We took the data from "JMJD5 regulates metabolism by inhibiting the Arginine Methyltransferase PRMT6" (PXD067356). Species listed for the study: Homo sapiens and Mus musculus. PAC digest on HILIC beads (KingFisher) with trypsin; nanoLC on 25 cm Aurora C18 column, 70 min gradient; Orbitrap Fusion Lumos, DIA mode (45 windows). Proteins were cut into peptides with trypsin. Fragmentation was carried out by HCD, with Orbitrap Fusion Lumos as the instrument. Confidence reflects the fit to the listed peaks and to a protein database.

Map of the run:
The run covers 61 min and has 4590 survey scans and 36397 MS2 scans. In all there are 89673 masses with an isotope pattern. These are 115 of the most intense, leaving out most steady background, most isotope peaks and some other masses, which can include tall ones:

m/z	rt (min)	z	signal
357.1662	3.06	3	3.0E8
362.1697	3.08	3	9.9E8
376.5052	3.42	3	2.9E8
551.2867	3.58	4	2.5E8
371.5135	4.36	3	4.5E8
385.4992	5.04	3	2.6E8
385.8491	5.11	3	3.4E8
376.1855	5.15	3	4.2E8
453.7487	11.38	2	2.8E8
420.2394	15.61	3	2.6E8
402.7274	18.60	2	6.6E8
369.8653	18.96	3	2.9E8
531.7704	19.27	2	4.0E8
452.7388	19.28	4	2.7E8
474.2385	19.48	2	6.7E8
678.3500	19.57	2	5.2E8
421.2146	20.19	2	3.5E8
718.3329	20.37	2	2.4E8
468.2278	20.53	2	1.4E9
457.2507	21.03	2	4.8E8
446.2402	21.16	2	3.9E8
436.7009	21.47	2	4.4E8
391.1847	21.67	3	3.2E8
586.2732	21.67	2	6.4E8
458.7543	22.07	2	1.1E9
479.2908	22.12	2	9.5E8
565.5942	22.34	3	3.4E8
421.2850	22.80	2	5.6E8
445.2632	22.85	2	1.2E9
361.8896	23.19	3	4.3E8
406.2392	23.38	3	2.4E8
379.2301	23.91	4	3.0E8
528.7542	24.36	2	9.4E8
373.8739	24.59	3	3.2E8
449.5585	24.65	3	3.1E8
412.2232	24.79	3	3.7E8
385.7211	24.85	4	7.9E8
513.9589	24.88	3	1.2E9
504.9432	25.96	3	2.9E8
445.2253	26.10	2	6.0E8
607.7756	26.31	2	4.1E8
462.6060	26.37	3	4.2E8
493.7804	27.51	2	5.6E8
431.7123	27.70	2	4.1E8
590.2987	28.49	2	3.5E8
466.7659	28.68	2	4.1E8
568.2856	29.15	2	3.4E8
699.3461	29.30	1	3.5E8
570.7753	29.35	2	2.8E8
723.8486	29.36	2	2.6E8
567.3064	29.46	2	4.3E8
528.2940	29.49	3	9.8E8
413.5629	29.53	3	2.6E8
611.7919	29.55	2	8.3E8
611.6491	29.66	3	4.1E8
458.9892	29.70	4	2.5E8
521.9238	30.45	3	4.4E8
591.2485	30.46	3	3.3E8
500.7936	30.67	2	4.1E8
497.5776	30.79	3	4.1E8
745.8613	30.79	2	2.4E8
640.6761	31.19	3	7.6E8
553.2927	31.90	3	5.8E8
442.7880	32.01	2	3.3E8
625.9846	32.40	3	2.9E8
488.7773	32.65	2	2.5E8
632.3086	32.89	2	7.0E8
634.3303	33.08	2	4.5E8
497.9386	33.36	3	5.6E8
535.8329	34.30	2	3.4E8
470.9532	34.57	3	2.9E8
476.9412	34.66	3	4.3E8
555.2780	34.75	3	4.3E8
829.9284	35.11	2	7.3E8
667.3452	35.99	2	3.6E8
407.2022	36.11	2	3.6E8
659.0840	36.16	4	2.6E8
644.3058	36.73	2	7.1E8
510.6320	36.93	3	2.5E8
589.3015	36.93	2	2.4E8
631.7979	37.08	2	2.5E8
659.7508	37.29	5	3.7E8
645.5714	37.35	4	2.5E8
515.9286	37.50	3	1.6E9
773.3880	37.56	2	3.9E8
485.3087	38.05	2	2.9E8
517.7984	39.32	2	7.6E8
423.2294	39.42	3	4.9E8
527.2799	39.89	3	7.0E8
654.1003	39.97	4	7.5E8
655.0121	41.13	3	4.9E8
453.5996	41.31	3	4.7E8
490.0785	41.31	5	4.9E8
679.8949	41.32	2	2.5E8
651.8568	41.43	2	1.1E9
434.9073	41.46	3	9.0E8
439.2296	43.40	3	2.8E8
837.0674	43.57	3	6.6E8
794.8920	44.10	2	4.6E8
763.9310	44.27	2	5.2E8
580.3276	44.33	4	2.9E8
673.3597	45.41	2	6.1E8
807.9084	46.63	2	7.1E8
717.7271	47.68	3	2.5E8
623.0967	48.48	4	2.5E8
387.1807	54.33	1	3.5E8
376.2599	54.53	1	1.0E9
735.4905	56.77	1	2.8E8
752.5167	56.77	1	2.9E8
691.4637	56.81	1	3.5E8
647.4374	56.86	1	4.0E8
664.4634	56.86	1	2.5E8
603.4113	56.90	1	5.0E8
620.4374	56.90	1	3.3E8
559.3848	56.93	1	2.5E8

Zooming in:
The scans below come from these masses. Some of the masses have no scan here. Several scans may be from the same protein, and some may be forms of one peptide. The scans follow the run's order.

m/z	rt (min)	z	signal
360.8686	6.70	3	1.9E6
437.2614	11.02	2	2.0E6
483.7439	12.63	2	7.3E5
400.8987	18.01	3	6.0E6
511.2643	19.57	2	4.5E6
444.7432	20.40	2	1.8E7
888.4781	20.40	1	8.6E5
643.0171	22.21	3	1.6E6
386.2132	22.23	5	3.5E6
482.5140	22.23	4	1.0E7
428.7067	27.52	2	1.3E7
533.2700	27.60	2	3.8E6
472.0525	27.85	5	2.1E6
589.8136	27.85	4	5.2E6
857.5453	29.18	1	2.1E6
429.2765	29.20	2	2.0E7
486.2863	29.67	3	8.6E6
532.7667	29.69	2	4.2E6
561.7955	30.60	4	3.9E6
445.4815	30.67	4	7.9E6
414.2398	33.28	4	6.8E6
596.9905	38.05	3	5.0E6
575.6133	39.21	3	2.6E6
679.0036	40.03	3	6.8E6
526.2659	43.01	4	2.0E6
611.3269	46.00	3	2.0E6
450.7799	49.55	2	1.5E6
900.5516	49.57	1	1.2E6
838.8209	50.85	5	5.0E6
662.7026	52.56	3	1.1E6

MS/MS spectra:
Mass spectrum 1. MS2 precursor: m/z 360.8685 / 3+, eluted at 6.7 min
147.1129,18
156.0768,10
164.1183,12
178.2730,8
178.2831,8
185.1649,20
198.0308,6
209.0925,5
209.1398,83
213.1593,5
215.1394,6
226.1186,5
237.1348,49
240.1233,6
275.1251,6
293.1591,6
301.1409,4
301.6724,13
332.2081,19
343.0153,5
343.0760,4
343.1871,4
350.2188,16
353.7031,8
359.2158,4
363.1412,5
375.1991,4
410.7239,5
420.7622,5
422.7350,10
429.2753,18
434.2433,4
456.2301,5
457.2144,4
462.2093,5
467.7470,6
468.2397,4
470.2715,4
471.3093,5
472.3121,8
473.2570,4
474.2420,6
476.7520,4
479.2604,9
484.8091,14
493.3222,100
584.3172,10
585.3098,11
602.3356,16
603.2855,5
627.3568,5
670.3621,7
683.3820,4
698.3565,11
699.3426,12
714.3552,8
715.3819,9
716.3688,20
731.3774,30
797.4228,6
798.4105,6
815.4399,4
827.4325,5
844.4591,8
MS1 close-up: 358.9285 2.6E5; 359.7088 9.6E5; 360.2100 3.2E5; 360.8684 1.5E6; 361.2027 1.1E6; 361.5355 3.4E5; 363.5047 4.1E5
Ions assigned: 147.1129 is y(1) | 375.1991 is y(3) | 602.3356 is y(5) | 301.6724 is y(5)++ | 731.3774 is y(6) | 844.4591 is y(7) | 422.7350 is y(7)++ | 237.1348 is b(2) | 350.2188 is b(3) | 479.2604 is b(4) | 353.7031 is b(6)++ | 410.7239 is b(7)++ | 467.7470 is b(8)++ | 585.3098 is y(5)-NH3 | 293.1591 is y(5)-NH3++ | 714.3552 is y(6)-NH3 | 827.4325 is y(7)-NH3 | 332.2081 is b(3)-H2O | 209.1398 is a(2) | 185.1649 is int(VL-CO) | 213.1593 is int(VL) | 456.2301 is int(ARNN) | 470.2715 is int(LEAR)
Peptide call: HVLEARNNK (0.99)
Protein: E3 ubiquitin-protein ligase RBBP6 (RBBP6, Q7Z6E9)

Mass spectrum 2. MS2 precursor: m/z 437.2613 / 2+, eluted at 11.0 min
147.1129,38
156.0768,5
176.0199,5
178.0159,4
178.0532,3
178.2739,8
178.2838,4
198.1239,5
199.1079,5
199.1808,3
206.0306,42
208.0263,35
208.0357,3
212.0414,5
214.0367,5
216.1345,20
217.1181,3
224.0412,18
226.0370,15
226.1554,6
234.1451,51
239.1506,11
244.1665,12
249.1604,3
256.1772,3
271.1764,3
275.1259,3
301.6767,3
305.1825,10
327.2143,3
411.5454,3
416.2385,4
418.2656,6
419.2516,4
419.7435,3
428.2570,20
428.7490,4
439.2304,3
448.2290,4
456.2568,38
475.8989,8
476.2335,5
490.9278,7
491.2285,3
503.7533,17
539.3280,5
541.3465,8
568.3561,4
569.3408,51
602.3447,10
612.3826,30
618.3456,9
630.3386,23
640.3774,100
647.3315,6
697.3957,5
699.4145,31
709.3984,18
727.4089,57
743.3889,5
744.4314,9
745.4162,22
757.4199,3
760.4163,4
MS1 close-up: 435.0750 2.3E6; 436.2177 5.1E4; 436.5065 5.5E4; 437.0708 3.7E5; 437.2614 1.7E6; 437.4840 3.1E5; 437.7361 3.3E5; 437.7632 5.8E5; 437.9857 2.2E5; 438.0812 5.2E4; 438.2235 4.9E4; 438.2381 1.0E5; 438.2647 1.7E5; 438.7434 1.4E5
Ions assigned: 147.1129 is y(1) | 234.1451 is y(2) | 305.1825 is y(3) | 418.2656 is y(4) | 618.3456 is y(6) | 256.1772 is b(2) | 327.2143 is b(3) | 456.2568 is b(4) | 569.3408 is b(5) | 640.3774 is b(6) | 727.4089 is b(7) | 216.1345 is y(2)-H2O | 217.1181 is y(2)-NH3 | 757.4199 is y(7)-NH3 | 239.1506 is b(2)-NH3 | 439.2304 is b(4)-NH3 | 709.3984 is b(7)-H2O | 541.3465 is a(5) | 612.3826 is a(6) | 699.4145 is a(7) | 428.2570 is precursor-H2O++ | 428.7490 is precursor-NH3++
Peptide call: VRAEIASK (0.99)
Protein: Protein Red (IK, Q13123)

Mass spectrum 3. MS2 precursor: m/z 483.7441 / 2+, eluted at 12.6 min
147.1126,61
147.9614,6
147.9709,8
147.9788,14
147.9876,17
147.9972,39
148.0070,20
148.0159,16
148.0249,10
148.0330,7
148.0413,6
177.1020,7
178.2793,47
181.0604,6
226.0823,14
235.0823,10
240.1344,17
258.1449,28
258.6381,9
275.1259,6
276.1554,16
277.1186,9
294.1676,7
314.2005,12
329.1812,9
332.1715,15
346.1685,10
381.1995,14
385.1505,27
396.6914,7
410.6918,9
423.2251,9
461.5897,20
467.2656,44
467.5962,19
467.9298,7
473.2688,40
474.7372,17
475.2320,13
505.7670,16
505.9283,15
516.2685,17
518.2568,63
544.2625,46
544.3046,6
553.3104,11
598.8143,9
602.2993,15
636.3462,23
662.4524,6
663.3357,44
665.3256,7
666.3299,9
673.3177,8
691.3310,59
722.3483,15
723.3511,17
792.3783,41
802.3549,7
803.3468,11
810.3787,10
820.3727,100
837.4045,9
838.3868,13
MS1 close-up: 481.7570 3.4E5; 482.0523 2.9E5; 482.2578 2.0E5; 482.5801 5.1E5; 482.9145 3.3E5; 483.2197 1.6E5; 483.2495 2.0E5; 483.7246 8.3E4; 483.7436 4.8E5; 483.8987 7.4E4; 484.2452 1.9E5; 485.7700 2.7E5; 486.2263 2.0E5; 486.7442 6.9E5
Ions assigned: 147.1126 is y(1) | 276.1554 is y(2) | 423.2251 is y(3) | 673.3177 is y(5) | 810.3787 is y(6) | 294.1676 is b(2) | 381.1995 is b(3) | 544.2625 is b(4) | 691.3310 is b(5) | 346.1685 is b(5)++ | 820.3727 is b(6) | 410.6918 is b(6)++ | 258.1449 is y(2)-H2O | 396.6914 is y(6)-H2O++ | 803.3468 is b(6)-NH3 | 516.2685 is a(4) | 663.3357 is a(5) | 792.3783 is a(6) | 474.7372 is precursor-H2O++ | 475.2320 is precursor-NH3++
Peptide call: RHSYFEK (0.99)
Protein: Protein Red (IK, Q13123)

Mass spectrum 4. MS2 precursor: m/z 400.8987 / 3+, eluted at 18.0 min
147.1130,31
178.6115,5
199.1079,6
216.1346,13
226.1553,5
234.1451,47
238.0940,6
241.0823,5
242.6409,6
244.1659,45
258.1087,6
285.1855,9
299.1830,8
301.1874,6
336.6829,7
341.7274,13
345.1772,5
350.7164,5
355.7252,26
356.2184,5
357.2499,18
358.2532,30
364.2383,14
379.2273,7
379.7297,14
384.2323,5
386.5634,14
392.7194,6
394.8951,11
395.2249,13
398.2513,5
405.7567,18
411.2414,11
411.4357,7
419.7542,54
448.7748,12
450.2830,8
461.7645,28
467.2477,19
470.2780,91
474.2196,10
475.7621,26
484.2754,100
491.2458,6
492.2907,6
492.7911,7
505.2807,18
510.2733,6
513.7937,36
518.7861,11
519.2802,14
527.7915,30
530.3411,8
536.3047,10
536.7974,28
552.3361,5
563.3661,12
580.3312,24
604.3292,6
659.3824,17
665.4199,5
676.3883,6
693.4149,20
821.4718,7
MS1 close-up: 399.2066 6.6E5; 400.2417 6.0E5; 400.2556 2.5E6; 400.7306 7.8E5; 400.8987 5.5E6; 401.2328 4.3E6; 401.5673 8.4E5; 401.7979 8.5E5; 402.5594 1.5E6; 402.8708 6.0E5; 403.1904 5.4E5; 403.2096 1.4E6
Ions assigned: 147.1130 is y(1) | 234.1451 is y(2) | 491.2458 is y(4) | 604.3292 is y(5) | 356.2184 is b(2) | 178.6115 is b(2)++ | 484.2754 is b(3) | 242.6409 is b(3)++ | 299.1830 is b(4)++ | 355.7252 is b(5)++ | 419.7542 is b(6)++ | 527.7915 is b(8)++ | 216.1346 is y(2)-H2O | 345.1772 is y(3)-H2O | 474.2196 is y(4)-NH3 | 492.2907 is y(8)-H2O++ | 467.2477 is b(3)-NH3 | 580.3312 is b(4)-NH3 | 693.4149 is b(5)-NH3 | 821.4718 is b(6)-NH3 | 411.2414 is b(6)-NH3++ | 475.7621 is b(7)-NH3++ | 518.7861 is b(8)-H2O++ | 519.2802 is b(8)-NH3++ | 394.8951 is precursor-H2O+++ | 395.2249 is precursor-NH3+++ | 258.1087 is int(QE) | 398.2513 is int(RQL) | 492.7911 is y(8)-H2O++ isotope
Peptide call: [+43.0058]-RRQLIQESK (0.85)
Protein: Protein Red (IK, Q13123)

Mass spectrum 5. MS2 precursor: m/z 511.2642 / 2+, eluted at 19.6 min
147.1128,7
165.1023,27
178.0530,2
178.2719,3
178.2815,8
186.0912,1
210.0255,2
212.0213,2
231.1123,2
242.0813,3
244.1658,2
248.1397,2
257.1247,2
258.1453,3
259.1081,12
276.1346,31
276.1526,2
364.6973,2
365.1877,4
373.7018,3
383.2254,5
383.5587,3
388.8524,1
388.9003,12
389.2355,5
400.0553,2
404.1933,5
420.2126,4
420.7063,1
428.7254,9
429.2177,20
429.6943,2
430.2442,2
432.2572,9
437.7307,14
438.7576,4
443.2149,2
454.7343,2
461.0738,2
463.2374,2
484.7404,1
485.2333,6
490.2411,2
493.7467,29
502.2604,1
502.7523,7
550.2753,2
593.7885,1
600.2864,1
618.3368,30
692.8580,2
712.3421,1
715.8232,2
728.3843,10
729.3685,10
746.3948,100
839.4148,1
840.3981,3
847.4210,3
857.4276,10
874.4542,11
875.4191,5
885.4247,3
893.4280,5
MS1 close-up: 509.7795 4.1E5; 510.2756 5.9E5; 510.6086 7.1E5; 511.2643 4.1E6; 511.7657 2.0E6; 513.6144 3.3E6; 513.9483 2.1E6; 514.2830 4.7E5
Ions assigned: 147.1128 is y(1) | 276.1526 is y(2) | 432.2572 is y(3) | 618.3368 is y(4) | 746.3948 is y(5) | 373.7018 is y(5)++ | 874.4542 is y(6) | 437.7307 is y(6)++ | 276.1346 is b(2) | 404.1933 is b(3) | 875.4191 is b(6) | 258.1453 is y(2)-H2O | 728.3843 is y(5)-H2O | 729.3685 is y(5)-NH3 | 364.6973 is y(5)-H2O++ | 365.1877 is y(5)-NH3++ | 857.4276 is y(6)-NH3 | 428.7254 is y(6)-H2O++ | 429.2177 is y(6)-NH3++ | 259.1081 is b(2)-NH3 | 429.6943 is b(6)-NH3++ | 248.1397 is a(2) | 847.4210 is a(6) | 502.2604 is precursor-H2O++ | 502.7523 is precursor-NH3++ | 257.1247 is int(QQ) | 600.2864 is int(QWRE)
Peptide call: FQQWREK (0.99)
Protein: Intron Large complex component GCFC2 (GCFC2, P16383)

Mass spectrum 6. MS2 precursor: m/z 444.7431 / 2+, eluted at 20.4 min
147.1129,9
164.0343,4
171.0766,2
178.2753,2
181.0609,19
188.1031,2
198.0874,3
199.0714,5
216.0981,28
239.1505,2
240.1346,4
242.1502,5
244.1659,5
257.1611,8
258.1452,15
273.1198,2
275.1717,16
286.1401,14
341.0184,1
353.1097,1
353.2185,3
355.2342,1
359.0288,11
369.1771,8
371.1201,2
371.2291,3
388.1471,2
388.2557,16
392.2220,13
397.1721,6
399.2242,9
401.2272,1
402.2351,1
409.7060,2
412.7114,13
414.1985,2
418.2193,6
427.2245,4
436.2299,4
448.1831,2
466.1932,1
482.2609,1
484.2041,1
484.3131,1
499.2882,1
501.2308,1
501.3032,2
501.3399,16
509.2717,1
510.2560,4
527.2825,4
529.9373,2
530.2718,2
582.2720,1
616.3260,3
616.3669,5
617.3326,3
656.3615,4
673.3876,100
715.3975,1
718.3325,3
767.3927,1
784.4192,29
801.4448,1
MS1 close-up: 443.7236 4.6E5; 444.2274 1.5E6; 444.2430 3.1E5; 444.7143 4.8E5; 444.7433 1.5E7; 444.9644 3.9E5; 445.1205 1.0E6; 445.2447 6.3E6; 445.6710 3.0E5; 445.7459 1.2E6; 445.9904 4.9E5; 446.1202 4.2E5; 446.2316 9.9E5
Ions assigned: 147.1129 is y(1) | 275.1717 is y(2) | 388.2557 is y(3) | 501.3399 is y(4) | 616.3669 is y(5) | 673.3876 is y(6) | 801.4448 is y(7) | 401.2272 is y(7)++ | 216.0981 is b(2) | 273.1198 is b(3) | 388.1471 is b(4) | 501.2308 is b(5) | 257.1611 is y(2)-H2O | 258.1452 is y(2)-NH3 | 371.2291 is y(3)-NH3 | 484.3131 is y(4)-NH3 | 656.3615 is y(6)-NH3 | 784.4192 is y(7)-NH3 | 392.2220 is y(7)-H2O++ | 198.0874 is b(2)-H2O | 199.0714 is b(2)-NH3 | 371.1201 is b(4)-NH3 | 484.2041 is b(5)-NH3 | 188.1031 is a(2) | 436.2299 is precursor-NH3++ | 242.1502 is int(LQ) | 286.1401 is int(GDI) | 355.2342 is int(ILQ) | 399.2242 is int(GDIL) | 414.1985 is int(QGDI)
Peptide call: SQGDILQK (0.99)
Protein: Intron Large complex component GCFC2 (GCFC2, P16383)

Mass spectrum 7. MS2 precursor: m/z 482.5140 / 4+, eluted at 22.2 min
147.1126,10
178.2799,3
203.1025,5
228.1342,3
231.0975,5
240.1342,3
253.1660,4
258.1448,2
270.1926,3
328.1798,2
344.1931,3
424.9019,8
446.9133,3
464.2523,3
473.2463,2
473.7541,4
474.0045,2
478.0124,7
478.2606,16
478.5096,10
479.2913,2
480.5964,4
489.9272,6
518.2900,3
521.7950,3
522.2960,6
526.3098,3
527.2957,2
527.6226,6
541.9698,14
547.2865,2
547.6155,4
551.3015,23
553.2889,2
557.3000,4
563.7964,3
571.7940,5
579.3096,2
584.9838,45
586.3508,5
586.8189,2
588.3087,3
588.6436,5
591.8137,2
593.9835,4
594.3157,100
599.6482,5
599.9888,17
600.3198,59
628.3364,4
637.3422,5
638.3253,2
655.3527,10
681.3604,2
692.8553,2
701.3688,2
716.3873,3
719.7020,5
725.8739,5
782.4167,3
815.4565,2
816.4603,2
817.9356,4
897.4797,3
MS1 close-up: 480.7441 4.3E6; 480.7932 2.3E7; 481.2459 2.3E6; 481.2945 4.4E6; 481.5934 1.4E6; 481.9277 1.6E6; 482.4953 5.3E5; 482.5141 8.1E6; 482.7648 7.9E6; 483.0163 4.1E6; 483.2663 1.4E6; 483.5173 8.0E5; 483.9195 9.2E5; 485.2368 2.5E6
Ions assigned: 147.1126 is y(1) | 344.1931 is y(8)+++ | 424.9019 is y(10)+++ | 701.3688 is y(11)++ | 553.2889 is y(13)+++ | 270.1926 is b(2) | 526.3098 is b(4) | 655.3527 is b(5) | 328.1798 is b(5)++ | 897.4797 is b(7) | 527.2957 is b(8)++ | 591.8137 is b(9)++ | 446.9133 is b(10)+++ | 489.9272 is b(11)+++ | 527.6226 is b(12)+++ | 551.3015 is b(13)+++ | 594.3157 is b(14)+++ | 258.1448 is y(2)-H2O | 571.7940 is y(9)-NH3++ | 628.3364 is y(10)-NH3++ | 692.8553 is y(11)-NH3++ | 253.1660 is b(2)-NH3 | 637.3422 is b(5)-H2O | 638.3253 is b(5)-NH3 | 518.2900 is b(8)-H2O++ | 725.8739 is b(11)-NH3++ | 782.4167 is b(12)-NH3++ | 817.9356 is b(13)-NH3++ | 478.0124 is precursor-H2O++++ | 478.2606 is precursor-NH3++++ | 478.5096 is precursor-NH3++++ isotope
Peptide call: LRQQEIERERELAEK (0.99)
Protein: Protein Red (IK, Q13123)

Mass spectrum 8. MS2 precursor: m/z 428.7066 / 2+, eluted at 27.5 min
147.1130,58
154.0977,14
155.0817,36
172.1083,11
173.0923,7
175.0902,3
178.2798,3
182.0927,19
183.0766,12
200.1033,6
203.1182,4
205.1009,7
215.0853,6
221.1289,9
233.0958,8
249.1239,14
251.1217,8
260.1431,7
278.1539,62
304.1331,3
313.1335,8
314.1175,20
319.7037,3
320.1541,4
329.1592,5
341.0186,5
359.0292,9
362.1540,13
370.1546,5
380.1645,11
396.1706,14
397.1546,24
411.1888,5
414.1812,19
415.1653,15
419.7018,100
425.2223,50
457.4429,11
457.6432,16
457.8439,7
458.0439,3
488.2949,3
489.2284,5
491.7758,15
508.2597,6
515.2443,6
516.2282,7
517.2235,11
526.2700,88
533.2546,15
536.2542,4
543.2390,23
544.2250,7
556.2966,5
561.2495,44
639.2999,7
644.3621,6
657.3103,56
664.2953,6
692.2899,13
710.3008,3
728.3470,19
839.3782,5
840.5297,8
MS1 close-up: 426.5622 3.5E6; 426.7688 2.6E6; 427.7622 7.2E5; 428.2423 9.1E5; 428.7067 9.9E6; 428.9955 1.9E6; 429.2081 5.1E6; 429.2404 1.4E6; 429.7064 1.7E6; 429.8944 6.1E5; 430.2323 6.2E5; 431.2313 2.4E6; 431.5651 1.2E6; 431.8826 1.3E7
Ions assigned: 147.1130 is y(1) | 278.1539 is y(2) | 425.2223 is y(3) | 526.2700 is y(4) | 657.3103 is y(5) | 329.1592 is y(5)++ | 728.3470 is y(6) | 200.1033 is b(2) | 710.3008 is b(6) | 260.1431 is y(2)-H2O | 508.2597 is y(4)-H2O | 639.2999 is y(5)-H2O | 320.1541 is y(5)-H2O++ | 182.0927 is b(2)-H2O | 183.0766 is b(2)-NH3 | 313.1335 is b(3)-H2O | 314.1175 is b(3)-NH3 | 414.1812 is b(4)-H2O | 415.1653 is b(4)-NH3 | 561.2495 is b(5)-H2O | 692.2899 is b(6)-H2O | 172.1083 is a(2) | 419.7018 is precursor-H2O++ | 205.1009 is int(MT-CO) | 215.0853 is int(MT-H2O) | 221.1289 is int(TF-CO) | 233.0958 is int(MT) | 249.1239 is int(TF) | 304.1331 is int(AMT) | 362.1540 is int(MTF-H2O) | 380.1645 is int(MTF)
Peptide call: QAMTFMK (0.99)
Protein: Intron Large complex component GCFC2 (GCFC2, P16383)

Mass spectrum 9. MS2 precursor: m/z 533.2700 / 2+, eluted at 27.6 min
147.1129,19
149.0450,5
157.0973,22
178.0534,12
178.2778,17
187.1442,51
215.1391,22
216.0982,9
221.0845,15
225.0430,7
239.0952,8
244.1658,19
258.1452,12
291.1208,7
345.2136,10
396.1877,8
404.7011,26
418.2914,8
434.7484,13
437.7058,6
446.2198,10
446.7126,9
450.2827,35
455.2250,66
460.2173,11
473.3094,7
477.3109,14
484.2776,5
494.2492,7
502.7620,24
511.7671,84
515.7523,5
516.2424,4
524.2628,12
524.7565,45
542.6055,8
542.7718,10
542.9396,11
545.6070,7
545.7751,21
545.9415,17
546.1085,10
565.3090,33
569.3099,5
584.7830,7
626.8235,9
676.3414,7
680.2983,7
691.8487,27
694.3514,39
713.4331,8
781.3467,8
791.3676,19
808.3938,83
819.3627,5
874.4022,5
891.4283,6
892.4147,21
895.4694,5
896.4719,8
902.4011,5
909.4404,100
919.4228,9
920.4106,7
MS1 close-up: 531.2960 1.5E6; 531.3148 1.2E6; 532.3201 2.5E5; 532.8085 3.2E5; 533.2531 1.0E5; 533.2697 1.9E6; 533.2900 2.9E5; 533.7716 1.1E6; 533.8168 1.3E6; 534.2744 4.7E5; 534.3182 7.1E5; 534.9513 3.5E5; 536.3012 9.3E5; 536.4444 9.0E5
Ions assigned: 147.1129 is y(1) | 450.2827 is y(3) | 565.3090 is y(4) | 694.3514 is y(5) | 808.3938 is y(6) | 404.7011 is y(6)++ | 909.4404 is y(7) | 455.2250 is y(7)++ | 157.0973 is b(1) | 258.1452 is b(2) | 919.4228 is b(7) | 460.2173 is b(7)++ | 676.3414 is y(5)-H2O | 791.3676 is y(6)-NH3 | 396.1877 is y(6)-NH3++ | 891.4283 is y(7)-H2O | 892.4147 is y(7)-NH3 | 446.2198 is y(7)-H2O++ | 446.7126 is y(7)-NH3++ | 902.4011 is b(7)-NH3 | 524.2628 is precursor-H2O++ | 524.7565 is precursor-NH3++ | 216.0982 is int(TN)
Peptide call: [+43.0058]-LTNEDFRK (0.85)
Protein: Protein Red (IK, Q13123)

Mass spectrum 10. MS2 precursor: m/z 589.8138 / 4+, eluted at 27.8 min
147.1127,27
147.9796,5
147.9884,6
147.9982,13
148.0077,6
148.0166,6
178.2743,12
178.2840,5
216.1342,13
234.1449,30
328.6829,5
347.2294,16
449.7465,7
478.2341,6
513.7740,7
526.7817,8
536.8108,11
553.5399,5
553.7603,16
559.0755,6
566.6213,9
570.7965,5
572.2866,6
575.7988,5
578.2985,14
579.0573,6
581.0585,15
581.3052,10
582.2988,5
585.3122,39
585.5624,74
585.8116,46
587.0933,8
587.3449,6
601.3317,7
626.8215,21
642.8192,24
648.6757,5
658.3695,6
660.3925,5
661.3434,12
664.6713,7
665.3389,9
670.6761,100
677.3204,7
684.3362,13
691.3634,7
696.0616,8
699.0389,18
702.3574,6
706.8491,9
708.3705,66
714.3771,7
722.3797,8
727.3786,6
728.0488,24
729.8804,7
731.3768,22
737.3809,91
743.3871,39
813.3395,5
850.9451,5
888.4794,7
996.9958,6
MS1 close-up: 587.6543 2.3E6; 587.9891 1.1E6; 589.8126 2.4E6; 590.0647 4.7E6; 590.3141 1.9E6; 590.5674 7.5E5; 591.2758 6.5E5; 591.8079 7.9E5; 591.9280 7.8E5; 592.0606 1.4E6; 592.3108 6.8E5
Ions assigned: 147.1127 is y(1) | 234.1449 is y(2) | 347.2294 is y(3) | 660.3925 is y(6) | 536.8108 is y(9)++ | 601.3317 is y(10)++ | 729.8804 is y(12)++ | 850.9451 is y(14)++ | 648.6757 is y(16)+++ | 691.3634 is y(17)+++ | 328.6829 is b(5)++ | 449.7465 is b(7)++ | 513.7740 is b(8)++ | 578.2985 is b(9)++ | 642.8192 is b(10)++ | 706.8491 is b(11)++ | 670.6761 is b(16)+++ | 708.3705 is b(17)+++ | 737.3809 is b(18)+++ | 216.1342 is y(2)-H2O | 996.9958 is b(16)-NH3++ | 585.3122 is precursor-H2O++++ | 585.5624 is precursor-NH3++++ | 585.8116 is precursor-NH3++++ isotope
Peptide call: QRQSRLEQEEQQRLAELSK (0.99)
Protein: Mitochondrial import inner membrane translocase subunit TIM50 (TIMM50, Q3ZCQ8)

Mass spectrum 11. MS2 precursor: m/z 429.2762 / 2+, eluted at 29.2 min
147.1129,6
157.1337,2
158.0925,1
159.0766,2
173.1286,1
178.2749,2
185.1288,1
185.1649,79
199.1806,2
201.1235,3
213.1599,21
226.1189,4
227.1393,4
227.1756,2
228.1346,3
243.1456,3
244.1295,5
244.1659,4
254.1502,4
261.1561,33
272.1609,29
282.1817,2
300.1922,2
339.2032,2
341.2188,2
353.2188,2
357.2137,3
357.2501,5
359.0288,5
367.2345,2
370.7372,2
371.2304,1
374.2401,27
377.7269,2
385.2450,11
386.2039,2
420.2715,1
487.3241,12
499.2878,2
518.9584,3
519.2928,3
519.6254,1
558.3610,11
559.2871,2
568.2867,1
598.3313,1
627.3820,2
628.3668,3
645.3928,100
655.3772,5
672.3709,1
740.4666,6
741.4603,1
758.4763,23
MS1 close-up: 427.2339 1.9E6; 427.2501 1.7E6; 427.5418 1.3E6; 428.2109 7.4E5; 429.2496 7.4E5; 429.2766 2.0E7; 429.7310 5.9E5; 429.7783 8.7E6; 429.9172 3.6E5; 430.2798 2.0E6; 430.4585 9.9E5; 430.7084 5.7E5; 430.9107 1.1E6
Ions assigned: 147.1129 is y(1) | 261.1561 is y(2) | 374.2401 is y(3) | 487.3241 is y(4) | 244.1659 is y(4)++ | 558.3610 is y(5) | 645.3928 is y(6) | 758.4763 is y(7) | 213.1599 is b(2) | 300.1922 is b(3) | 371.2304 is b(4) | 243.1456 is y(2)-H2O | 244.1295 is y(2)-NH3 | 357.2137 is y(3)-NH3 | 627.3820 is y(6)-H2O | 628.3668 is y(6)-NH3 | 740.4666 is y(7)-H2O | 370.7372 is y(7)-H2O++ | 282.1817 is b(3)-H2O | 353.2188 is b(4)-H2O | 185.1649 is a(2) | 420.2715 is precursor-H2O++ | 157.1337 is int(AI-CO) | 159.0766 is int(SA) | 173.1286 is int(LS-CO) | 185.1288 is int(AI) | 199.1806 is int(II-CO) | 201.1235 is int(LS) | 227.1756 is int(II) | 228.1346 is int(IN) | 254.1502 is int(LSA-H2O) | 272.1609 is int(LSA) | 341.2188 is int(IIN) | 385.2450 is int(LSAI)
Peptide call: VLSAIINK (0.99)
Protein: Intron Large complex component GCFC2 (GCFC2, P16383)

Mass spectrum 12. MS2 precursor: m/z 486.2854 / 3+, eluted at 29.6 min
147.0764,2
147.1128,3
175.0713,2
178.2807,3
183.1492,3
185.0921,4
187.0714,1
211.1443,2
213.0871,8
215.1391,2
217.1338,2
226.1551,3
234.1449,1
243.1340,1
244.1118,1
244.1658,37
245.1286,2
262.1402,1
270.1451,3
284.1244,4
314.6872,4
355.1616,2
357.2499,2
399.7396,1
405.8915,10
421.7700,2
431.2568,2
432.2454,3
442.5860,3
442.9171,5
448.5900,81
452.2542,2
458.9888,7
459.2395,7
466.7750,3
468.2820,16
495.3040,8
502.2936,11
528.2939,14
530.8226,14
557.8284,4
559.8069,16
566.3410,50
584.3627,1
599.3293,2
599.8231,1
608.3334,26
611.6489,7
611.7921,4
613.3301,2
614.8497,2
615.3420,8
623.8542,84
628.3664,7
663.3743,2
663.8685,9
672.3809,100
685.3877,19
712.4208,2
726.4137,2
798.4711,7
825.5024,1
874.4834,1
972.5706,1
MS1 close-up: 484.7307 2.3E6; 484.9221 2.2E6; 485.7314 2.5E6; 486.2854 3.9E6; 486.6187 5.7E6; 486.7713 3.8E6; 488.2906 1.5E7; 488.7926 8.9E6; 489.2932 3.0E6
Ions assigned: 147.1128 is y(1) | 421.7700 is y(7)++ | 495.3040 is y(8)++ | 530.8226 is y(9)++ | 566.3410 is y(10)++ | 623.8542 is y(11)++ | 672.3809 is y(12)++ | 448.5900 is y(12)+++ | 211.1443 is b(2) | 584.3627 is y(5)-NH3 | 712.4208 is y(6)-NH3 | 825.5024 is y(7)-NH3 | 972.5706 is y(8)-NH3 | 557.8284 is y(10)-NH3++ | 614.8497 is y(11)-H2O++ | 615.3420 is y(11)-NH3++ | 663.3743 is y(12)-H2O++ | 663.8685 is y(12)-NH3++ | 183.1492 is a(2) | 185.0921 is int(PD-CO) | 187.0714 is int(DA) | 213.0871 is int(PD) | 284.1244 is int(PDA) | 355.1616 is int(PDAA)
Peptide call: IPDAAFIQAARRK (0.99)
Protein: Intron Large complex component GCFC2 (GCFC2, P16383)

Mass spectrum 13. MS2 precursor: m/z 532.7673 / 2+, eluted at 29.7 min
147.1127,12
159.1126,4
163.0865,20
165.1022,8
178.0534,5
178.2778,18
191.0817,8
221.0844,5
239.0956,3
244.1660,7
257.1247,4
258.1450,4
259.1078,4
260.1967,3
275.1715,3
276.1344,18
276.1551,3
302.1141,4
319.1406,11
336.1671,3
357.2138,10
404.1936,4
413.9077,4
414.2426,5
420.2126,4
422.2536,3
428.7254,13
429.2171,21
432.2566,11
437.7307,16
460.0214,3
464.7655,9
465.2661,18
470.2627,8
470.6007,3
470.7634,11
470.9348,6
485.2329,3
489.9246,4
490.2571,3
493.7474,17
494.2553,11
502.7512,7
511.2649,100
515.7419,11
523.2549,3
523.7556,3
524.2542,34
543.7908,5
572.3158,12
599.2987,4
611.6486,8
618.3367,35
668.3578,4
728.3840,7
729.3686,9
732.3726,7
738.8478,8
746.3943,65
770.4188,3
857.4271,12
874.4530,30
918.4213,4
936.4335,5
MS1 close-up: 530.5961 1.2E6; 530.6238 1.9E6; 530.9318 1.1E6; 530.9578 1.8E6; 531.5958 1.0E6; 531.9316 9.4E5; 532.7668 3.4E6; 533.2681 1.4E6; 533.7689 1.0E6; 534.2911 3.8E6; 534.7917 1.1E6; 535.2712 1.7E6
Against scan 5, the neutral mass is about 43.01 Da heavier. Shared peaks include scan 5's y(1), y(2), y(3), y(4), y(5), y(6) and y(6)++. Shifted by that mass: scan 5's b(2) to 319.1406, b(6) to 918.4213.
Ions assigned: 147.1127 is y(1) | 276.1551 is y(2) | 432.2566 is y(3) | 618.3367 is y(4) | 746.3943 is y(5) | 874.4530 is y(6) | 437.7307 is y(6)++ | 191.0817 is b(1) | 319.1406 is b(2) | 918.4213 is b(6) | 258.1450 is y(2)-H2O | 414.2426 is y(3)-H2O | 728.3840 is y(5)-H2O | 729.3686 is y(5)-NH3 | 857.4271 is y(6)-NH3 | 428.7254 is y(6)-H2O++ | 429.2171 is y(6)-NH3++ | 302.1141 is b(2)-NH3 | 163.0865 is a(1) | 524.2542 is precursor-NH3++ | 257.1247 is int(QQ)
Peptide call: [+43.0058]-FQQWREK (0.85)
Protein: Intron Large complex component GCFC2 (GCFC2, P16383)

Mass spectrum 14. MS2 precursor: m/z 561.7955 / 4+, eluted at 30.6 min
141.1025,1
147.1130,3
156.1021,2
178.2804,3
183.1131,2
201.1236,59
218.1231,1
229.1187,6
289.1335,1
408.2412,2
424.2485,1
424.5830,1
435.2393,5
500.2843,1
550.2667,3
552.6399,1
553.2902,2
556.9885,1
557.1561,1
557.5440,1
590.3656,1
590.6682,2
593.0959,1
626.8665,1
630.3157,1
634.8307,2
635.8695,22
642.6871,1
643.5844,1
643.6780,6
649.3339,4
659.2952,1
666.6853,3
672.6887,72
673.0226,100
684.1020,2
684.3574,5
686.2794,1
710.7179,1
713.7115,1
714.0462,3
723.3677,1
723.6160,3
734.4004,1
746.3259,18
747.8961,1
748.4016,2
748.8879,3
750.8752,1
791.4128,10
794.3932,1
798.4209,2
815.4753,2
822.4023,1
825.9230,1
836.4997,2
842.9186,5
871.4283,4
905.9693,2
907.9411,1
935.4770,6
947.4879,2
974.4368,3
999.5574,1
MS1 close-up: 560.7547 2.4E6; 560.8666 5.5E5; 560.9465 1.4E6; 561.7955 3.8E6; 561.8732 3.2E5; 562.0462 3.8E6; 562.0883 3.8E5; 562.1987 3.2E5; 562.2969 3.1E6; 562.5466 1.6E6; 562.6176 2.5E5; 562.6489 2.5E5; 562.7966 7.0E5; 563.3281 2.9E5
Ions assigned: 147.1130 is y(1) | 435.2393 is y(3) | 218.1231 is y(3)++ | 550.2667 is y(4) | 649.3339 is y(5) | 748.4016 is y(6) | 635.8695 is y(11)++ | 424.2485 is y(11)+++ | 552.6399 is y(14)+++ | 643.6780 is y(16)+++ | 672.6887 is y(17)+++ | 229.1187 is b(2) | 974.4368 is b(8) | 748.8879 is b(13)++ | 798.4209 is b(14)++ | 626.8665 is y(11)-H2O++ | 686.2794 is b(6)-NH3 | 201.1236 is a(2) | 557.5440 is precursor-NH3++++ | 289.1335 is int(C[+57.0215]K) | 424.5830 is y(11)+++ isotope | 673.0226 is y(17)+++ isotope
Peptide call: DISC[+57.0215]LNRDPARVVVVDC[+57.0215]KK (0.99)
Protein: Mitochondrial import inner membrane translocase subunit TIM50 (TIMM50, Q3ZCQ8)

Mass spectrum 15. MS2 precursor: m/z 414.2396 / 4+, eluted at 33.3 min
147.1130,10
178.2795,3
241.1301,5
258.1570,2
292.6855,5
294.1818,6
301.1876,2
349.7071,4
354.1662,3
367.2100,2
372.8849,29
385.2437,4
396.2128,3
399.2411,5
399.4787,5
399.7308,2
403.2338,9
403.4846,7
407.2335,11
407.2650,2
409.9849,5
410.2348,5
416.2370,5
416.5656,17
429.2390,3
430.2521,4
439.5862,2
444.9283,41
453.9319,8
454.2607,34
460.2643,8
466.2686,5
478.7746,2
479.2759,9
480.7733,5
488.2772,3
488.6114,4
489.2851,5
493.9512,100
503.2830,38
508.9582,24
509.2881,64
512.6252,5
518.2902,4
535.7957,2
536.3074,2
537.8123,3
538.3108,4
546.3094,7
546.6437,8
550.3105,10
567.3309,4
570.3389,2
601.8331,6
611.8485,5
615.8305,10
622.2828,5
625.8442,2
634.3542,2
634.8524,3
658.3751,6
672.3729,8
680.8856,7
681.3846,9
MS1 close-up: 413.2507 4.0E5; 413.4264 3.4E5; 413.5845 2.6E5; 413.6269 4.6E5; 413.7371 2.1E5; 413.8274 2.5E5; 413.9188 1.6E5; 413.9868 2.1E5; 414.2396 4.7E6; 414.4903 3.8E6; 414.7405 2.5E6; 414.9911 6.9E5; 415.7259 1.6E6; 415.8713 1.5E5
Ions assigned: 147.1130 is y(1) | 294.1818 is y(2) | 407.2650 is y(3) | 538.3108 is y(4) | 429.2390 is y(6)++ | 478.7746 is y(7)++ | 535.7957 is y(8)++ | 466.2686 is y(11)+++ | 258.1570 is b(2) | 292.6855 is b(5)++ | 349.7071 is b(6)++ | 399.2411 is b(7)++ | 480.7733 is b(8)++ | 372.8849 is b(9)+++ | 416.5656 is b(10)+++ | 680.8856 is b(11)++ | 454.2607 is b(11)+++ | 503.2830 is b(12)+++ | 241.1301 is b(2)-NH3 | 681.3846 is b(6)-NH3 | 550.3105 is b(9)-NH3++ | 615.8305 is b(10)-NH3++ | 672.3729 is b(11)-NH3++ | 409.9849 is precursor-NH3++++ | 410.2348 is precursor-NH3++++ isotope
Peptide call: TRLGRNVYRMLFK (0.99)
Protein: Protein Red (IK, Q13123)

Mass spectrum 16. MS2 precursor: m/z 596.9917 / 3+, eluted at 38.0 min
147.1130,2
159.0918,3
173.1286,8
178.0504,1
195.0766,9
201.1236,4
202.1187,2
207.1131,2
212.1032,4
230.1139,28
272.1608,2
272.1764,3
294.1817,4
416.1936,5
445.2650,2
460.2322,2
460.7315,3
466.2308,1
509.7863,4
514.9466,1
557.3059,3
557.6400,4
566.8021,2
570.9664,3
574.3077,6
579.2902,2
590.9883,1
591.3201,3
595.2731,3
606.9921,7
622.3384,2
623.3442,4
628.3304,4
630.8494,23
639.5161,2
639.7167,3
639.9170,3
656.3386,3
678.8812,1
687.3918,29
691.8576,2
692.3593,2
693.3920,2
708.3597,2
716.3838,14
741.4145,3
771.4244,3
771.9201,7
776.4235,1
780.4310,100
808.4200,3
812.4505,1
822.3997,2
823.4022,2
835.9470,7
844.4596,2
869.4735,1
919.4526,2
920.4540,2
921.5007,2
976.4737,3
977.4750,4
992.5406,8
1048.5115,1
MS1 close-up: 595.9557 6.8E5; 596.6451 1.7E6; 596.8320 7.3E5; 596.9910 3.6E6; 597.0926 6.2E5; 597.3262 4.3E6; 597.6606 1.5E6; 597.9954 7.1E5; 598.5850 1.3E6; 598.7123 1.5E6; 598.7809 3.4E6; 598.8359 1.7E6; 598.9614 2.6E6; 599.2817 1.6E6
Ions assigned: 147.1130 is y(1) | 445.2650 is y(7)++ | 509.7863 is y(8)++ | 574.3077 is y(9)++ | 630.8494 is y(10)++ | 687.3918 is y(11)++ | 780.4310 is y(12)++ | 844.4596 is y(13)++ | 230.1139 is b(2) | 416.1936 is b(3) | 622.3384 is y(10)-NH3++ | 678.8812 is y(11)-NH3++ | 771.4244 is y(12)-H2O++ | 771.9201 is y(12)-NH3++ | 835.9470 is y(13)-NH3++ | 212.1032 is b(2)-H2O | 202.1187 is a(2) | 590.9883 is precursor-H2O+++ | 591.3201 is precursor-NH3+++ | 159.0918 is imm W
Peptide call: TQWILEEIESRRTK (0.99)
Protein: Intron Large complex component GCFC2 (GCFC2, P16383)
Probably co-isolated: VKGDLDIAGPNLEGDFK/3 at m/z 596.65, with 294.1817 is y(2) | 466.2308 is y(4) | 595.2731 is y(5) | 628.3304 is b(6) | 708.3597 is y(6) | 741.4145 is b(7) | 812.4505 is b(8) | 822.3997 is y(7) | 869.4735 is b(9) | 919.4526 is y(8) | 976.4737 is y(9)

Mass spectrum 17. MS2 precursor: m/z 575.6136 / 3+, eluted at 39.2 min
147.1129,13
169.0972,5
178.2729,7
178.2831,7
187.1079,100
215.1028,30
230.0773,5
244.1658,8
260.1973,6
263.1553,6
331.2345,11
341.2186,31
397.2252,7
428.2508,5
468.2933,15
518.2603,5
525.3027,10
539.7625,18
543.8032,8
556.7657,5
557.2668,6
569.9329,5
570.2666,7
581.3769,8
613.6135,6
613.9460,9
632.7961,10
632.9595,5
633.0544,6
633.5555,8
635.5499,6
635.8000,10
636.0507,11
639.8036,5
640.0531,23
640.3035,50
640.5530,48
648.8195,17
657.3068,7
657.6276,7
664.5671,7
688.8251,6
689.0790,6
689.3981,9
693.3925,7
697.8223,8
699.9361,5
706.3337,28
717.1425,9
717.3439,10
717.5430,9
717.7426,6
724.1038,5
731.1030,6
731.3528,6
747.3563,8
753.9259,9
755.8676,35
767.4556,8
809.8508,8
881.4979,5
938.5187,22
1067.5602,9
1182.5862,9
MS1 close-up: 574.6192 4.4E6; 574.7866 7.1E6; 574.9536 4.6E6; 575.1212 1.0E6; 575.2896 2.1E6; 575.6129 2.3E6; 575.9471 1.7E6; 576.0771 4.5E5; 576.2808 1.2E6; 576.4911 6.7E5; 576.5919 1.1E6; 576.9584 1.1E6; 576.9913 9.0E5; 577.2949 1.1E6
Ions assigned: 147.1129 is y(1) | 260.1973 is y(2) | 331.2345 is y(3) | 468.2933 is y(4) | 581.3769 is y(5) | 767.4556 is y(6) | 881.4979 is y(7) | 938.5187 is y(8) | 1067.5602 is y(9) | 1182.5862 is y(10) | 648.8195 is y(11)++ | 706.3337 is y(12)++ | 755.8676 is y(13)++ | 215.1028 is b(2) | 640.3035 is y(11)-NH3++ | 697.8223 is y(12)-NH3++ | 747.3563 is y(13)-NH3++ | 187.1079 is a(2) | 569.9329 is precursor-NH3+++ | 230.0773 is int(DN) | 570.2666 is precursor-NH3+++ isotope
Peptide call: DVVDNDEGNWLHAIK (0.99)
Protein: Tetratricopeptide repeat protein 33 (TTC33, Q6PID6)

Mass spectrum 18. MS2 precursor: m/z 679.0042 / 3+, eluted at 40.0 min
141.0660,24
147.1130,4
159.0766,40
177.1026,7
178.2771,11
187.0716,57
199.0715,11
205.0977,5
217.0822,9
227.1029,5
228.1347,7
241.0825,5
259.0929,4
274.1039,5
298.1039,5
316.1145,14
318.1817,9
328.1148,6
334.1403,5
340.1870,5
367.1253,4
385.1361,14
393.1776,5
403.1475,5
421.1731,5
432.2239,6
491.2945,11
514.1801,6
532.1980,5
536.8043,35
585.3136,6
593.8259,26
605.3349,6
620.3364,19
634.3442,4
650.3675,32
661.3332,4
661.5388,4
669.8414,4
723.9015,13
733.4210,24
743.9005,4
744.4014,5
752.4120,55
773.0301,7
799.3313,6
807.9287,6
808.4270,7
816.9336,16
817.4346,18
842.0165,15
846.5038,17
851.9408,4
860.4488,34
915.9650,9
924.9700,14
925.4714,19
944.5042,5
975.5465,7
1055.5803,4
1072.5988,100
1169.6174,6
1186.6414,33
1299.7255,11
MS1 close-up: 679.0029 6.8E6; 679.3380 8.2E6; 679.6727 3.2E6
Ions assigned: 147.1130 is y(1) | 491.2945 is y(4) | 620.3364 is y(5) | 733.4210 is y(6) | 846.5038 is y(7) | 975.5465 is y(8) | 1072.5988 is y(9) | 536.8043 is y(9)++ | 1186.6414 is y(10) | 593.8259 is y(10)++ | 1299.7255 is y(11) | 650.3675 is y(11)++ | 723.9015 is y(12)++ | 752.4120 is y(13)++ | 816.9336 is y(14)++ | 860.4488 is y(15)++ | 924.9700 is y(16)++ | 187.0716 is b(2) | 316.1145 is b(3) | 403.1475 is b(4) | 1055.5803 is y(9)-NH3 | 1169.6174 is y(10)-NH3 | 585.3136 is y(10)-NH3++ | 743.9005 is y(13)-NH3++ | 807.9287 is y(14)-H2O++ | 808.4270 is y(14)-NH3++ | 851.9408 is y(15)-NH3++ | 915.9650 is y(16)-H2O++ | 298.1039 is b(3)-H2O | 385.1361 is b(4)-H2O | 514.1801 is b(5)-H2O | 159.0766 is a(2) | 177.1026 is int(GF-CO) | 199.0715 is int(ES-H2O) | 205.0977 is int(GF) | 217.0822 is int(ES) | 227.1029 is int(PE) | 228.1347 is int(LN) | 241.0825 is int(EE-H2O) | 259.0929 is int(EE) | 274.1039 is int(SEG) | 318.1817 is int(GFL) | 334.1403 is int(EGF) | 340.1870 is int(PEL) | 421.1731 is int(SEGF) | 432.2239 is int(GFLN) | 744.4014 is y(13)-NH3++ isotope | 817.4346 is y(14)++ isotope | 925.4714 is y(16)++ isotope
Peptide call: GEESEGFLNPELLETSRK (0.99)
Protein: E3 ubiquitin-protein ligase RBBP6 (RBBP6, Q7Z6E9)

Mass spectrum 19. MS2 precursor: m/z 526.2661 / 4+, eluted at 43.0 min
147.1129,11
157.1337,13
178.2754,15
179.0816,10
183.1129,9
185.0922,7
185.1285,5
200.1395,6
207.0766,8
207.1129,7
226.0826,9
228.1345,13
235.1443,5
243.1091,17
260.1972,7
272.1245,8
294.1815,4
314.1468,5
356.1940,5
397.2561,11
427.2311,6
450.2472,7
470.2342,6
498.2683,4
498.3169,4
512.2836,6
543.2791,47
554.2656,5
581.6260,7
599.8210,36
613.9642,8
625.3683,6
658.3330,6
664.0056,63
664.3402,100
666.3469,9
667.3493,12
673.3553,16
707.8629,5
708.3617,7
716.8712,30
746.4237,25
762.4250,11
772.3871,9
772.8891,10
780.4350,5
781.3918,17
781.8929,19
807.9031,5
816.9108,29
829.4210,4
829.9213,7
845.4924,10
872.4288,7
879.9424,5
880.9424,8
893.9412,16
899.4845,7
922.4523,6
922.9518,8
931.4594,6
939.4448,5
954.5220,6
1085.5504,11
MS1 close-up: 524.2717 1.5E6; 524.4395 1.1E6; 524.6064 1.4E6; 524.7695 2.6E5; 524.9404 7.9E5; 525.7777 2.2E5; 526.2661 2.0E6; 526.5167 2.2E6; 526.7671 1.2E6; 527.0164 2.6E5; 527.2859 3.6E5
Ions assigned: 147.1129 is y(1) | 260.1972 is y(2) | 397.2561 is y(3) | 512.2836 is y(4) | 625.3683 is y(5) | 762.4250 is y(6) | 899.4845 is y(7) | 450.2472 is y(7)++ | 1085.5504 is y(9) | 543.2791 is y(9)++ | 599.8210 is y(10)++ | 673.3553 is y(11)++ | 716.8712 is y(12)++ | 781.3918 is y(13)++ | 816.9108 is y(14)++ | 880.9424 is y(15)++ | 228.1345 is b(2) | 470.2342 is b(4) | 707.8629 is y(12)-H2O++ | 708.3617 is y(12)-NH3++ | 772.3871 is y(13)-H2O++ | 807.9031 is y(14)-H2O++ | 872.4288 is y(15)-NH3++ | 200.1395 is a(2) | 243.1091 is int(NQ) | 314.1468 is int(NQA) | 356.1940 is int(LNQ) | 427.2311 is int(LNQA) | 772.8891 is y(13)-H2O++ isotope | 781.8929 is y(13)++ isotope
Peptide call: [+43.0058]-ALNQAESFIGEHHLDHLK (0.75)
Protein: Intron Large complex component GCFC2 (GCFC2, P16383), if the peptide is right

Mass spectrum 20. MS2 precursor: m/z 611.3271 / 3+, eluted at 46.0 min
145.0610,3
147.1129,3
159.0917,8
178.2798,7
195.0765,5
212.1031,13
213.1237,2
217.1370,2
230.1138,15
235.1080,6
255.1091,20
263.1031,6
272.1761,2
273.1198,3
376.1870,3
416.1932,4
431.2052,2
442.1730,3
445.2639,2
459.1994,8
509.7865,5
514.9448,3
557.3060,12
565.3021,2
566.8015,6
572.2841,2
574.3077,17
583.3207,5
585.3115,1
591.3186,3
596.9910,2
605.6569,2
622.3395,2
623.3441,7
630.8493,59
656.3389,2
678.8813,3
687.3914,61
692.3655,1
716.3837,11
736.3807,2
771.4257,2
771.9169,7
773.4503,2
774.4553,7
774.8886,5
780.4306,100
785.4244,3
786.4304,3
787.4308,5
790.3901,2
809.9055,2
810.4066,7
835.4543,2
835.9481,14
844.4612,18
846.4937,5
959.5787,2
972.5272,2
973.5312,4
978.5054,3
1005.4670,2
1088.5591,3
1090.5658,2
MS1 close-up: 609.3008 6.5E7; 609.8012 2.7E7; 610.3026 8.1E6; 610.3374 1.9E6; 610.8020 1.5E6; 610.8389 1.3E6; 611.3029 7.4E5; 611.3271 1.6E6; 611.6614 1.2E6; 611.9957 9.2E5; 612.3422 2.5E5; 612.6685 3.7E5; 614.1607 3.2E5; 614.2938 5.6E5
Compared with scan 16, this peptide measures about 43.01 Da heavier. Recurring here: scan 16's y(1), y(7)++, y(8)++, y(9)++, y(10)++, y(11)++, y(12)++ and y(13)++. Shifted by that mass: that scan's b(2) to 273.1198, b(3) to 459.1994.
Ions assigned: 147.1129 is y(1) | 445.2639 is y(7)++ | 509.7865 is y(8)++ | 574.3077 is y(9)++ | 630.8493 is y(10)++ | 687.3914 is y(11)++ | 780.4306 is y(12)++ | 844.4612 is y(13)++ | 145.0610 is b(1) | 273.1198 is b(2) | 459.1994 is b(3) | 572.2841 is b(4) | 565.3021 is y(9)-H2O++ | 622.3395 is y(10)-NH3++ | 678.8813 is y(11)-NH3++ | 771.4257 is y(12)-H2O++ | 771.9169 is y(12)-NH3++ | 835.4543 is y(13)-H2O++ | 835.9481 is y(13)-NH3++ | 255.1091 is b(2)-H2O | 442.1730 is b(3)-NH3 | 431.2052 is a(3) | 605.6569 is precursor-NH3+++ | 159.0917 is imm W
Peptide call: [+43.0058]-TQWILEEIESRRTK (0.90)
Protein: Intron Large complex component GCFC2 (GCFC2, P16383)

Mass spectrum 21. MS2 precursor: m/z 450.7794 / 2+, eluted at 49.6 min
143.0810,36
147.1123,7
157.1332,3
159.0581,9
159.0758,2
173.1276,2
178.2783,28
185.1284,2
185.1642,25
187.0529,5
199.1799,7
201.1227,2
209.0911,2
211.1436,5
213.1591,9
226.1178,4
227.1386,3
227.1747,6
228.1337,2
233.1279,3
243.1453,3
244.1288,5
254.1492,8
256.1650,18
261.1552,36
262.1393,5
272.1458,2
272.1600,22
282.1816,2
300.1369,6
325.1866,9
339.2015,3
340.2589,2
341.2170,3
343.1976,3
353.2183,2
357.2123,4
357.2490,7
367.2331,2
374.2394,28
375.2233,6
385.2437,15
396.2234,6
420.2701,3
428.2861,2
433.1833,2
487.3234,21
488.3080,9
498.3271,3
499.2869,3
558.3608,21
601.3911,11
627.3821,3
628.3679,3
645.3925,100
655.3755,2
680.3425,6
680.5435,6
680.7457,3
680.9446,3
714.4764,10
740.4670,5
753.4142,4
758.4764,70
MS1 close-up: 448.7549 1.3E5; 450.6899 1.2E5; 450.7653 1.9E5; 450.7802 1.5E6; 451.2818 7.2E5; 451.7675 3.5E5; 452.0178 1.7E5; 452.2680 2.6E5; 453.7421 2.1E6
Compared with scan 11, the neutral mass is about 43.01 Da heavier. Recurring here: scan 11's y(1), y(2), y(3), y(4), y(5), y(6) and y(7). Moved by the same mass: scan 11's b(2) to 256.1650, b(3) to 343.1976.
Ions assigned: 147.1123 is y(1) | 261.1552 is y(2) | 374.2394 is y(3) | 487.3234 is y(4) | 558.3608 is y(5) | 645.3925 is y(6) | 758.4764 is y(7) | 143.0810 is b(1) | 256.1650 is b(2) | 343.1976 is b(3) | 243.1453 is y(2)-H2O | 244.1288 is y(2)-NH3 | 357.2123 is y(3)-NH3 | 627.3821 is y(6)-H2O | 628.3679 is y(6)-NH3 | 740.4670 is y(7)-H2O | 325.1866 is b(3)-H2O | 396.2234 is b(4)-H2O | 157.1332 is int(AI-CO) | 159.0758 is int(SA) | 173.1276 is int(LS-CO) | 185.1284 is int(AI) | 199.1799 is int(II-CO) | 201.1227 is int(LS) | 227.1747 is int(II) | 228.1337 is int(IN) | 254.1492 is int(LSA-H2O) | 272.1600 is int(LSA) | 341.2170 is int(IIN) | 385.2437 is int(LSAI)
Peptide call: [+43.0058]-VLSAIINK (0.85)
Protein: Intron Large complex component GCFC2 (GCFC2, P16383)

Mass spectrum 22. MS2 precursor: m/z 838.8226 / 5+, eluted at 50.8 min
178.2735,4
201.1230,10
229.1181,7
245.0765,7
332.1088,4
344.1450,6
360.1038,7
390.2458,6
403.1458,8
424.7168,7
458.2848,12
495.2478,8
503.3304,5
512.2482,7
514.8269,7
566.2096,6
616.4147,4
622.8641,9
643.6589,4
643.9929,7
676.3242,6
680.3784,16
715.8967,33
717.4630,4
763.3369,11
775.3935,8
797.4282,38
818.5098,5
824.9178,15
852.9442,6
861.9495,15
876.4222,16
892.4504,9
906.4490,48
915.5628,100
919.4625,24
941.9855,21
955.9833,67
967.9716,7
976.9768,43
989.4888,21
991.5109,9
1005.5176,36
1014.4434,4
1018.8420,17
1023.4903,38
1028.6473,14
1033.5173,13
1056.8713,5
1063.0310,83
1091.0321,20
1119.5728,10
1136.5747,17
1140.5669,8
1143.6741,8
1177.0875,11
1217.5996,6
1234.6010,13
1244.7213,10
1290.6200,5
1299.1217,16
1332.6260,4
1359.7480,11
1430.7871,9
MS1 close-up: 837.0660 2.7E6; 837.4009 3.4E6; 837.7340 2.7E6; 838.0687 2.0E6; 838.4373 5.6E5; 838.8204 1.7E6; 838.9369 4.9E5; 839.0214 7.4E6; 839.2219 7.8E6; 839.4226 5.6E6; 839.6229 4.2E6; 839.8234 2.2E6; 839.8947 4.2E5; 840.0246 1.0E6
Ions assigned: 390.2458 is y(3) | 503.3304 is y(4) | 616.4147 is y(5) | 717.4630 is y(6) | 818.5098 is y(7) | 915.5628 is y(8) | 458.2848 is y(8)++ | 1028.6473 is y(9) | 514.8269 is y(9)++ | 1143.6741 is y(10) | 1244.7213 is y(11) | 622.8641 is y(11)++ | 1359.7480 is y(12) | 680.3784 is y(12)++ | 1430.7871 is y(13) | 715.8967 is y(13)++ | 797.4282 is y(14)++ | 861.9495 is y(15)++ | 919.4625 is y(16)++ | 976.9768 is y(17)++ | 1033.5173 is y(18)++ | 1091.0321 is y(19)++ | 1140.5669 is y(20)++ | 1018.8420 is y(27)+++ | 763.3369 is b(6) | 876.4222 is b(7) | 1023.4903 is b(8) | 512.2482 is b(8)++ | 1136.5747 is b(9) | 824.9178 is b(14)++ | 906.4490 is b(15)++ | 955.9833 is b(16)++ | 1005.5176 is b(17)++ | 1063.0310 is b(18)++ | 1119.5728 is b(19)++ | 1177.0875 is b(20)++ | 1234.6010 is b(21)++ | 1299.1217 is b(22)++ | 852.9442 is y(15)-H2O++ | 967.9716 is y(17)-H2O++ | 1290.6200 is b(22)-NH3++ | 201.1230 is int(DL-CO) | 229.1181 is int(DL) | 245.0765 is int(DE) | 332.1088 is int(DTD) | 344.1450 is int(DLD) | 360.1038 is int(DDE) | 403.1458 is int(ADTD) | 676.3242 is int(PGRMAY)
Peptide call: AYERNELFLPGRMAYVVDLDDEYADTDIPTTLIRSK (0.99)
Protein: Protein Red (IK, Q13123)

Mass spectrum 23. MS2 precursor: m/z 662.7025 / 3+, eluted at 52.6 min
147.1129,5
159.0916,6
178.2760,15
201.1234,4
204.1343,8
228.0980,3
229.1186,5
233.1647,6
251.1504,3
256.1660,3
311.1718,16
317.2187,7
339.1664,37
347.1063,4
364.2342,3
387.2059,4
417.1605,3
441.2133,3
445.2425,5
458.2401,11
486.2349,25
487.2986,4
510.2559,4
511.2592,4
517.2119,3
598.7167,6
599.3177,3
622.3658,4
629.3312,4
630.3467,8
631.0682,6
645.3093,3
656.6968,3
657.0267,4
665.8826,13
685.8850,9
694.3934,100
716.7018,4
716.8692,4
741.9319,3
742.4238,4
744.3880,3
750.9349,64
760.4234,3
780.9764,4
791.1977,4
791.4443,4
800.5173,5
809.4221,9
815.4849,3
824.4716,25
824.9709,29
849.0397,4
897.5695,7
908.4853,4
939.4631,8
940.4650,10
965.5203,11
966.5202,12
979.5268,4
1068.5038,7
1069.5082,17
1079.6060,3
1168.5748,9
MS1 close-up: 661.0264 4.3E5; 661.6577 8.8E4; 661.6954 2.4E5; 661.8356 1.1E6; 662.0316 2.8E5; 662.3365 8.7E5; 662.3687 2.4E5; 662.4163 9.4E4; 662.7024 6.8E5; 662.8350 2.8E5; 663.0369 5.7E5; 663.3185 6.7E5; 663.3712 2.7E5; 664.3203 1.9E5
Ions assigned: 147.1129 is y(1) | 487.2986 is y(4) | 622.3658 is y(10)++ | 665.8826 is y(11)++ | 694.3934 is y(12)++ | 750.9349 is y(13)++ | 824.4716 is y(14)++ | 339.1664 is b(3) | 486.2349 is b(4) | 599.3177 is b(5) | 685.8850 is y(12)-NH3++ | 741.9319 is y(13)-H2O++ | 742.4238 is y(13)-NH3++ | 311.1718 is a(3) | 458.2401 is a(4) | 656.6968 is precursor-H2O+++ | 657.0267 is precursor-NH3+++ | 201.1234 is int(SL) | 159.0916 is imm W | 824.9709 is y(14)++ isotope
Peptide call: [-17.0265]-QNLFLGSLTSRLWPRSK (0.90)
Protein: Mitochondrial import inner membrane translocase subunit TIM50 (TIMM50, Q3ZCQ8)

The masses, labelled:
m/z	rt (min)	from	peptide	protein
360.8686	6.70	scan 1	HVLEARNNK	RBBP6
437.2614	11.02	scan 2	VRAEIASK	IK
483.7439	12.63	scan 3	RHSYFEK	IK
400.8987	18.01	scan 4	[+43.0058]-RRQLIQESK	IK
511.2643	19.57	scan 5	FQQWREK	GCFC2
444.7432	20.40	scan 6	SQGDILQK	GCFC2
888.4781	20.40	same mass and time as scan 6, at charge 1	SQGDILQK	GCFC2
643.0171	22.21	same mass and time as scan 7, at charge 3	LRQQEIERERELAEK	IK
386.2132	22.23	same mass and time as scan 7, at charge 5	LRQQEIERERELAEK	IK
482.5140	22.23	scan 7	LRQQEIERERELAEK	IK
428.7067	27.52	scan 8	QAMTFMK	GCFC2
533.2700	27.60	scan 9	[+43.0058]-LTNEDFRK	IK
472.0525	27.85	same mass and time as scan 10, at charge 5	QRQSRLEQEEQQRLAELSK	TIMM50
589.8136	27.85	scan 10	QRQSRLEQEEQQRLAELSK	TIMM50
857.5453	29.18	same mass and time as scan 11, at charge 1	VLSAIINK	GCFC2
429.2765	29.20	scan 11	VLSAIINK	GCFC2
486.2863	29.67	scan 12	IPDAAFIQAARRK	GCFC2
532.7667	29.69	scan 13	[+43.0058]-FQQWREK	GCFC2
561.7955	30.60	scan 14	DISC[+57.0215]LNRDPARVVVVDC[+57.0215]KK	TIMM50
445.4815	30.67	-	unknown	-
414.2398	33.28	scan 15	TRLGRNVYRMLFK	IK
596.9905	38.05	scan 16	TQWILEEIESRRTK	GCFC2
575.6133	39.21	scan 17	DVVDNDEGNWLHAIK	TTC33
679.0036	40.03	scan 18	GEESEGFLNPELLETSRK	RBBP6
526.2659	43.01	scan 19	[+43.0058]-ALNQAESFIGEHHLDHLK (uncertain)	GCFC2, if the peptide is right
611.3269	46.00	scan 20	[+43.0058]-TQWILEEIESRRTK	GCFC2
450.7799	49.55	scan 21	[+43.0058]-VLSAIINK	GCFC2
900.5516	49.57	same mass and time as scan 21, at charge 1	[+43.0058]-VLSAIINK	GCFC2
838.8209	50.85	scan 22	AYERNELFLPGRMAYVVDLDDEYADTDIPTTLIRSK	IK
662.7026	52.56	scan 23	[-17.0265]-QNLFLGSLTSRLWPRSK	TIMM50

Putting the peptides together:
- Scans 1 and 18: 2 peptides of E3 ubiquitin-protein ligase RBBP6 (RBBP6, Q7Z6E9). These scans cover residues 942-959 and 1572-1580 of its 1792 residues.
- Scans 2, 3, 4, 7, 9, 15 and 22: 7 peptides of Protein Red (IK, Q13123). These scans cover residues 31-38, 84-98, 143-151, 174-181, 210-222, 225-260 and 380-386 of its 557 residues.
- Scans 5, 6, 8, 11, 12, 13, 16, 20 and 21: 6 peptides of Intron Large complex component GCFC2 (GCFC2, P16383). These scans cover residues 134-146, 358-364, 398-411, 445-452, 474-480 and 549-556 of its 781 residues. Scan 19 may belong here too.
- Scans 10, 14 and 23: 3 peptides of Mitochondrial import inner membrane translocase subunit TIM50 (TIMM50, Q3ZCQ8). These scans cover residues 233-251, 313-331 and 335-351 of its 353 residues.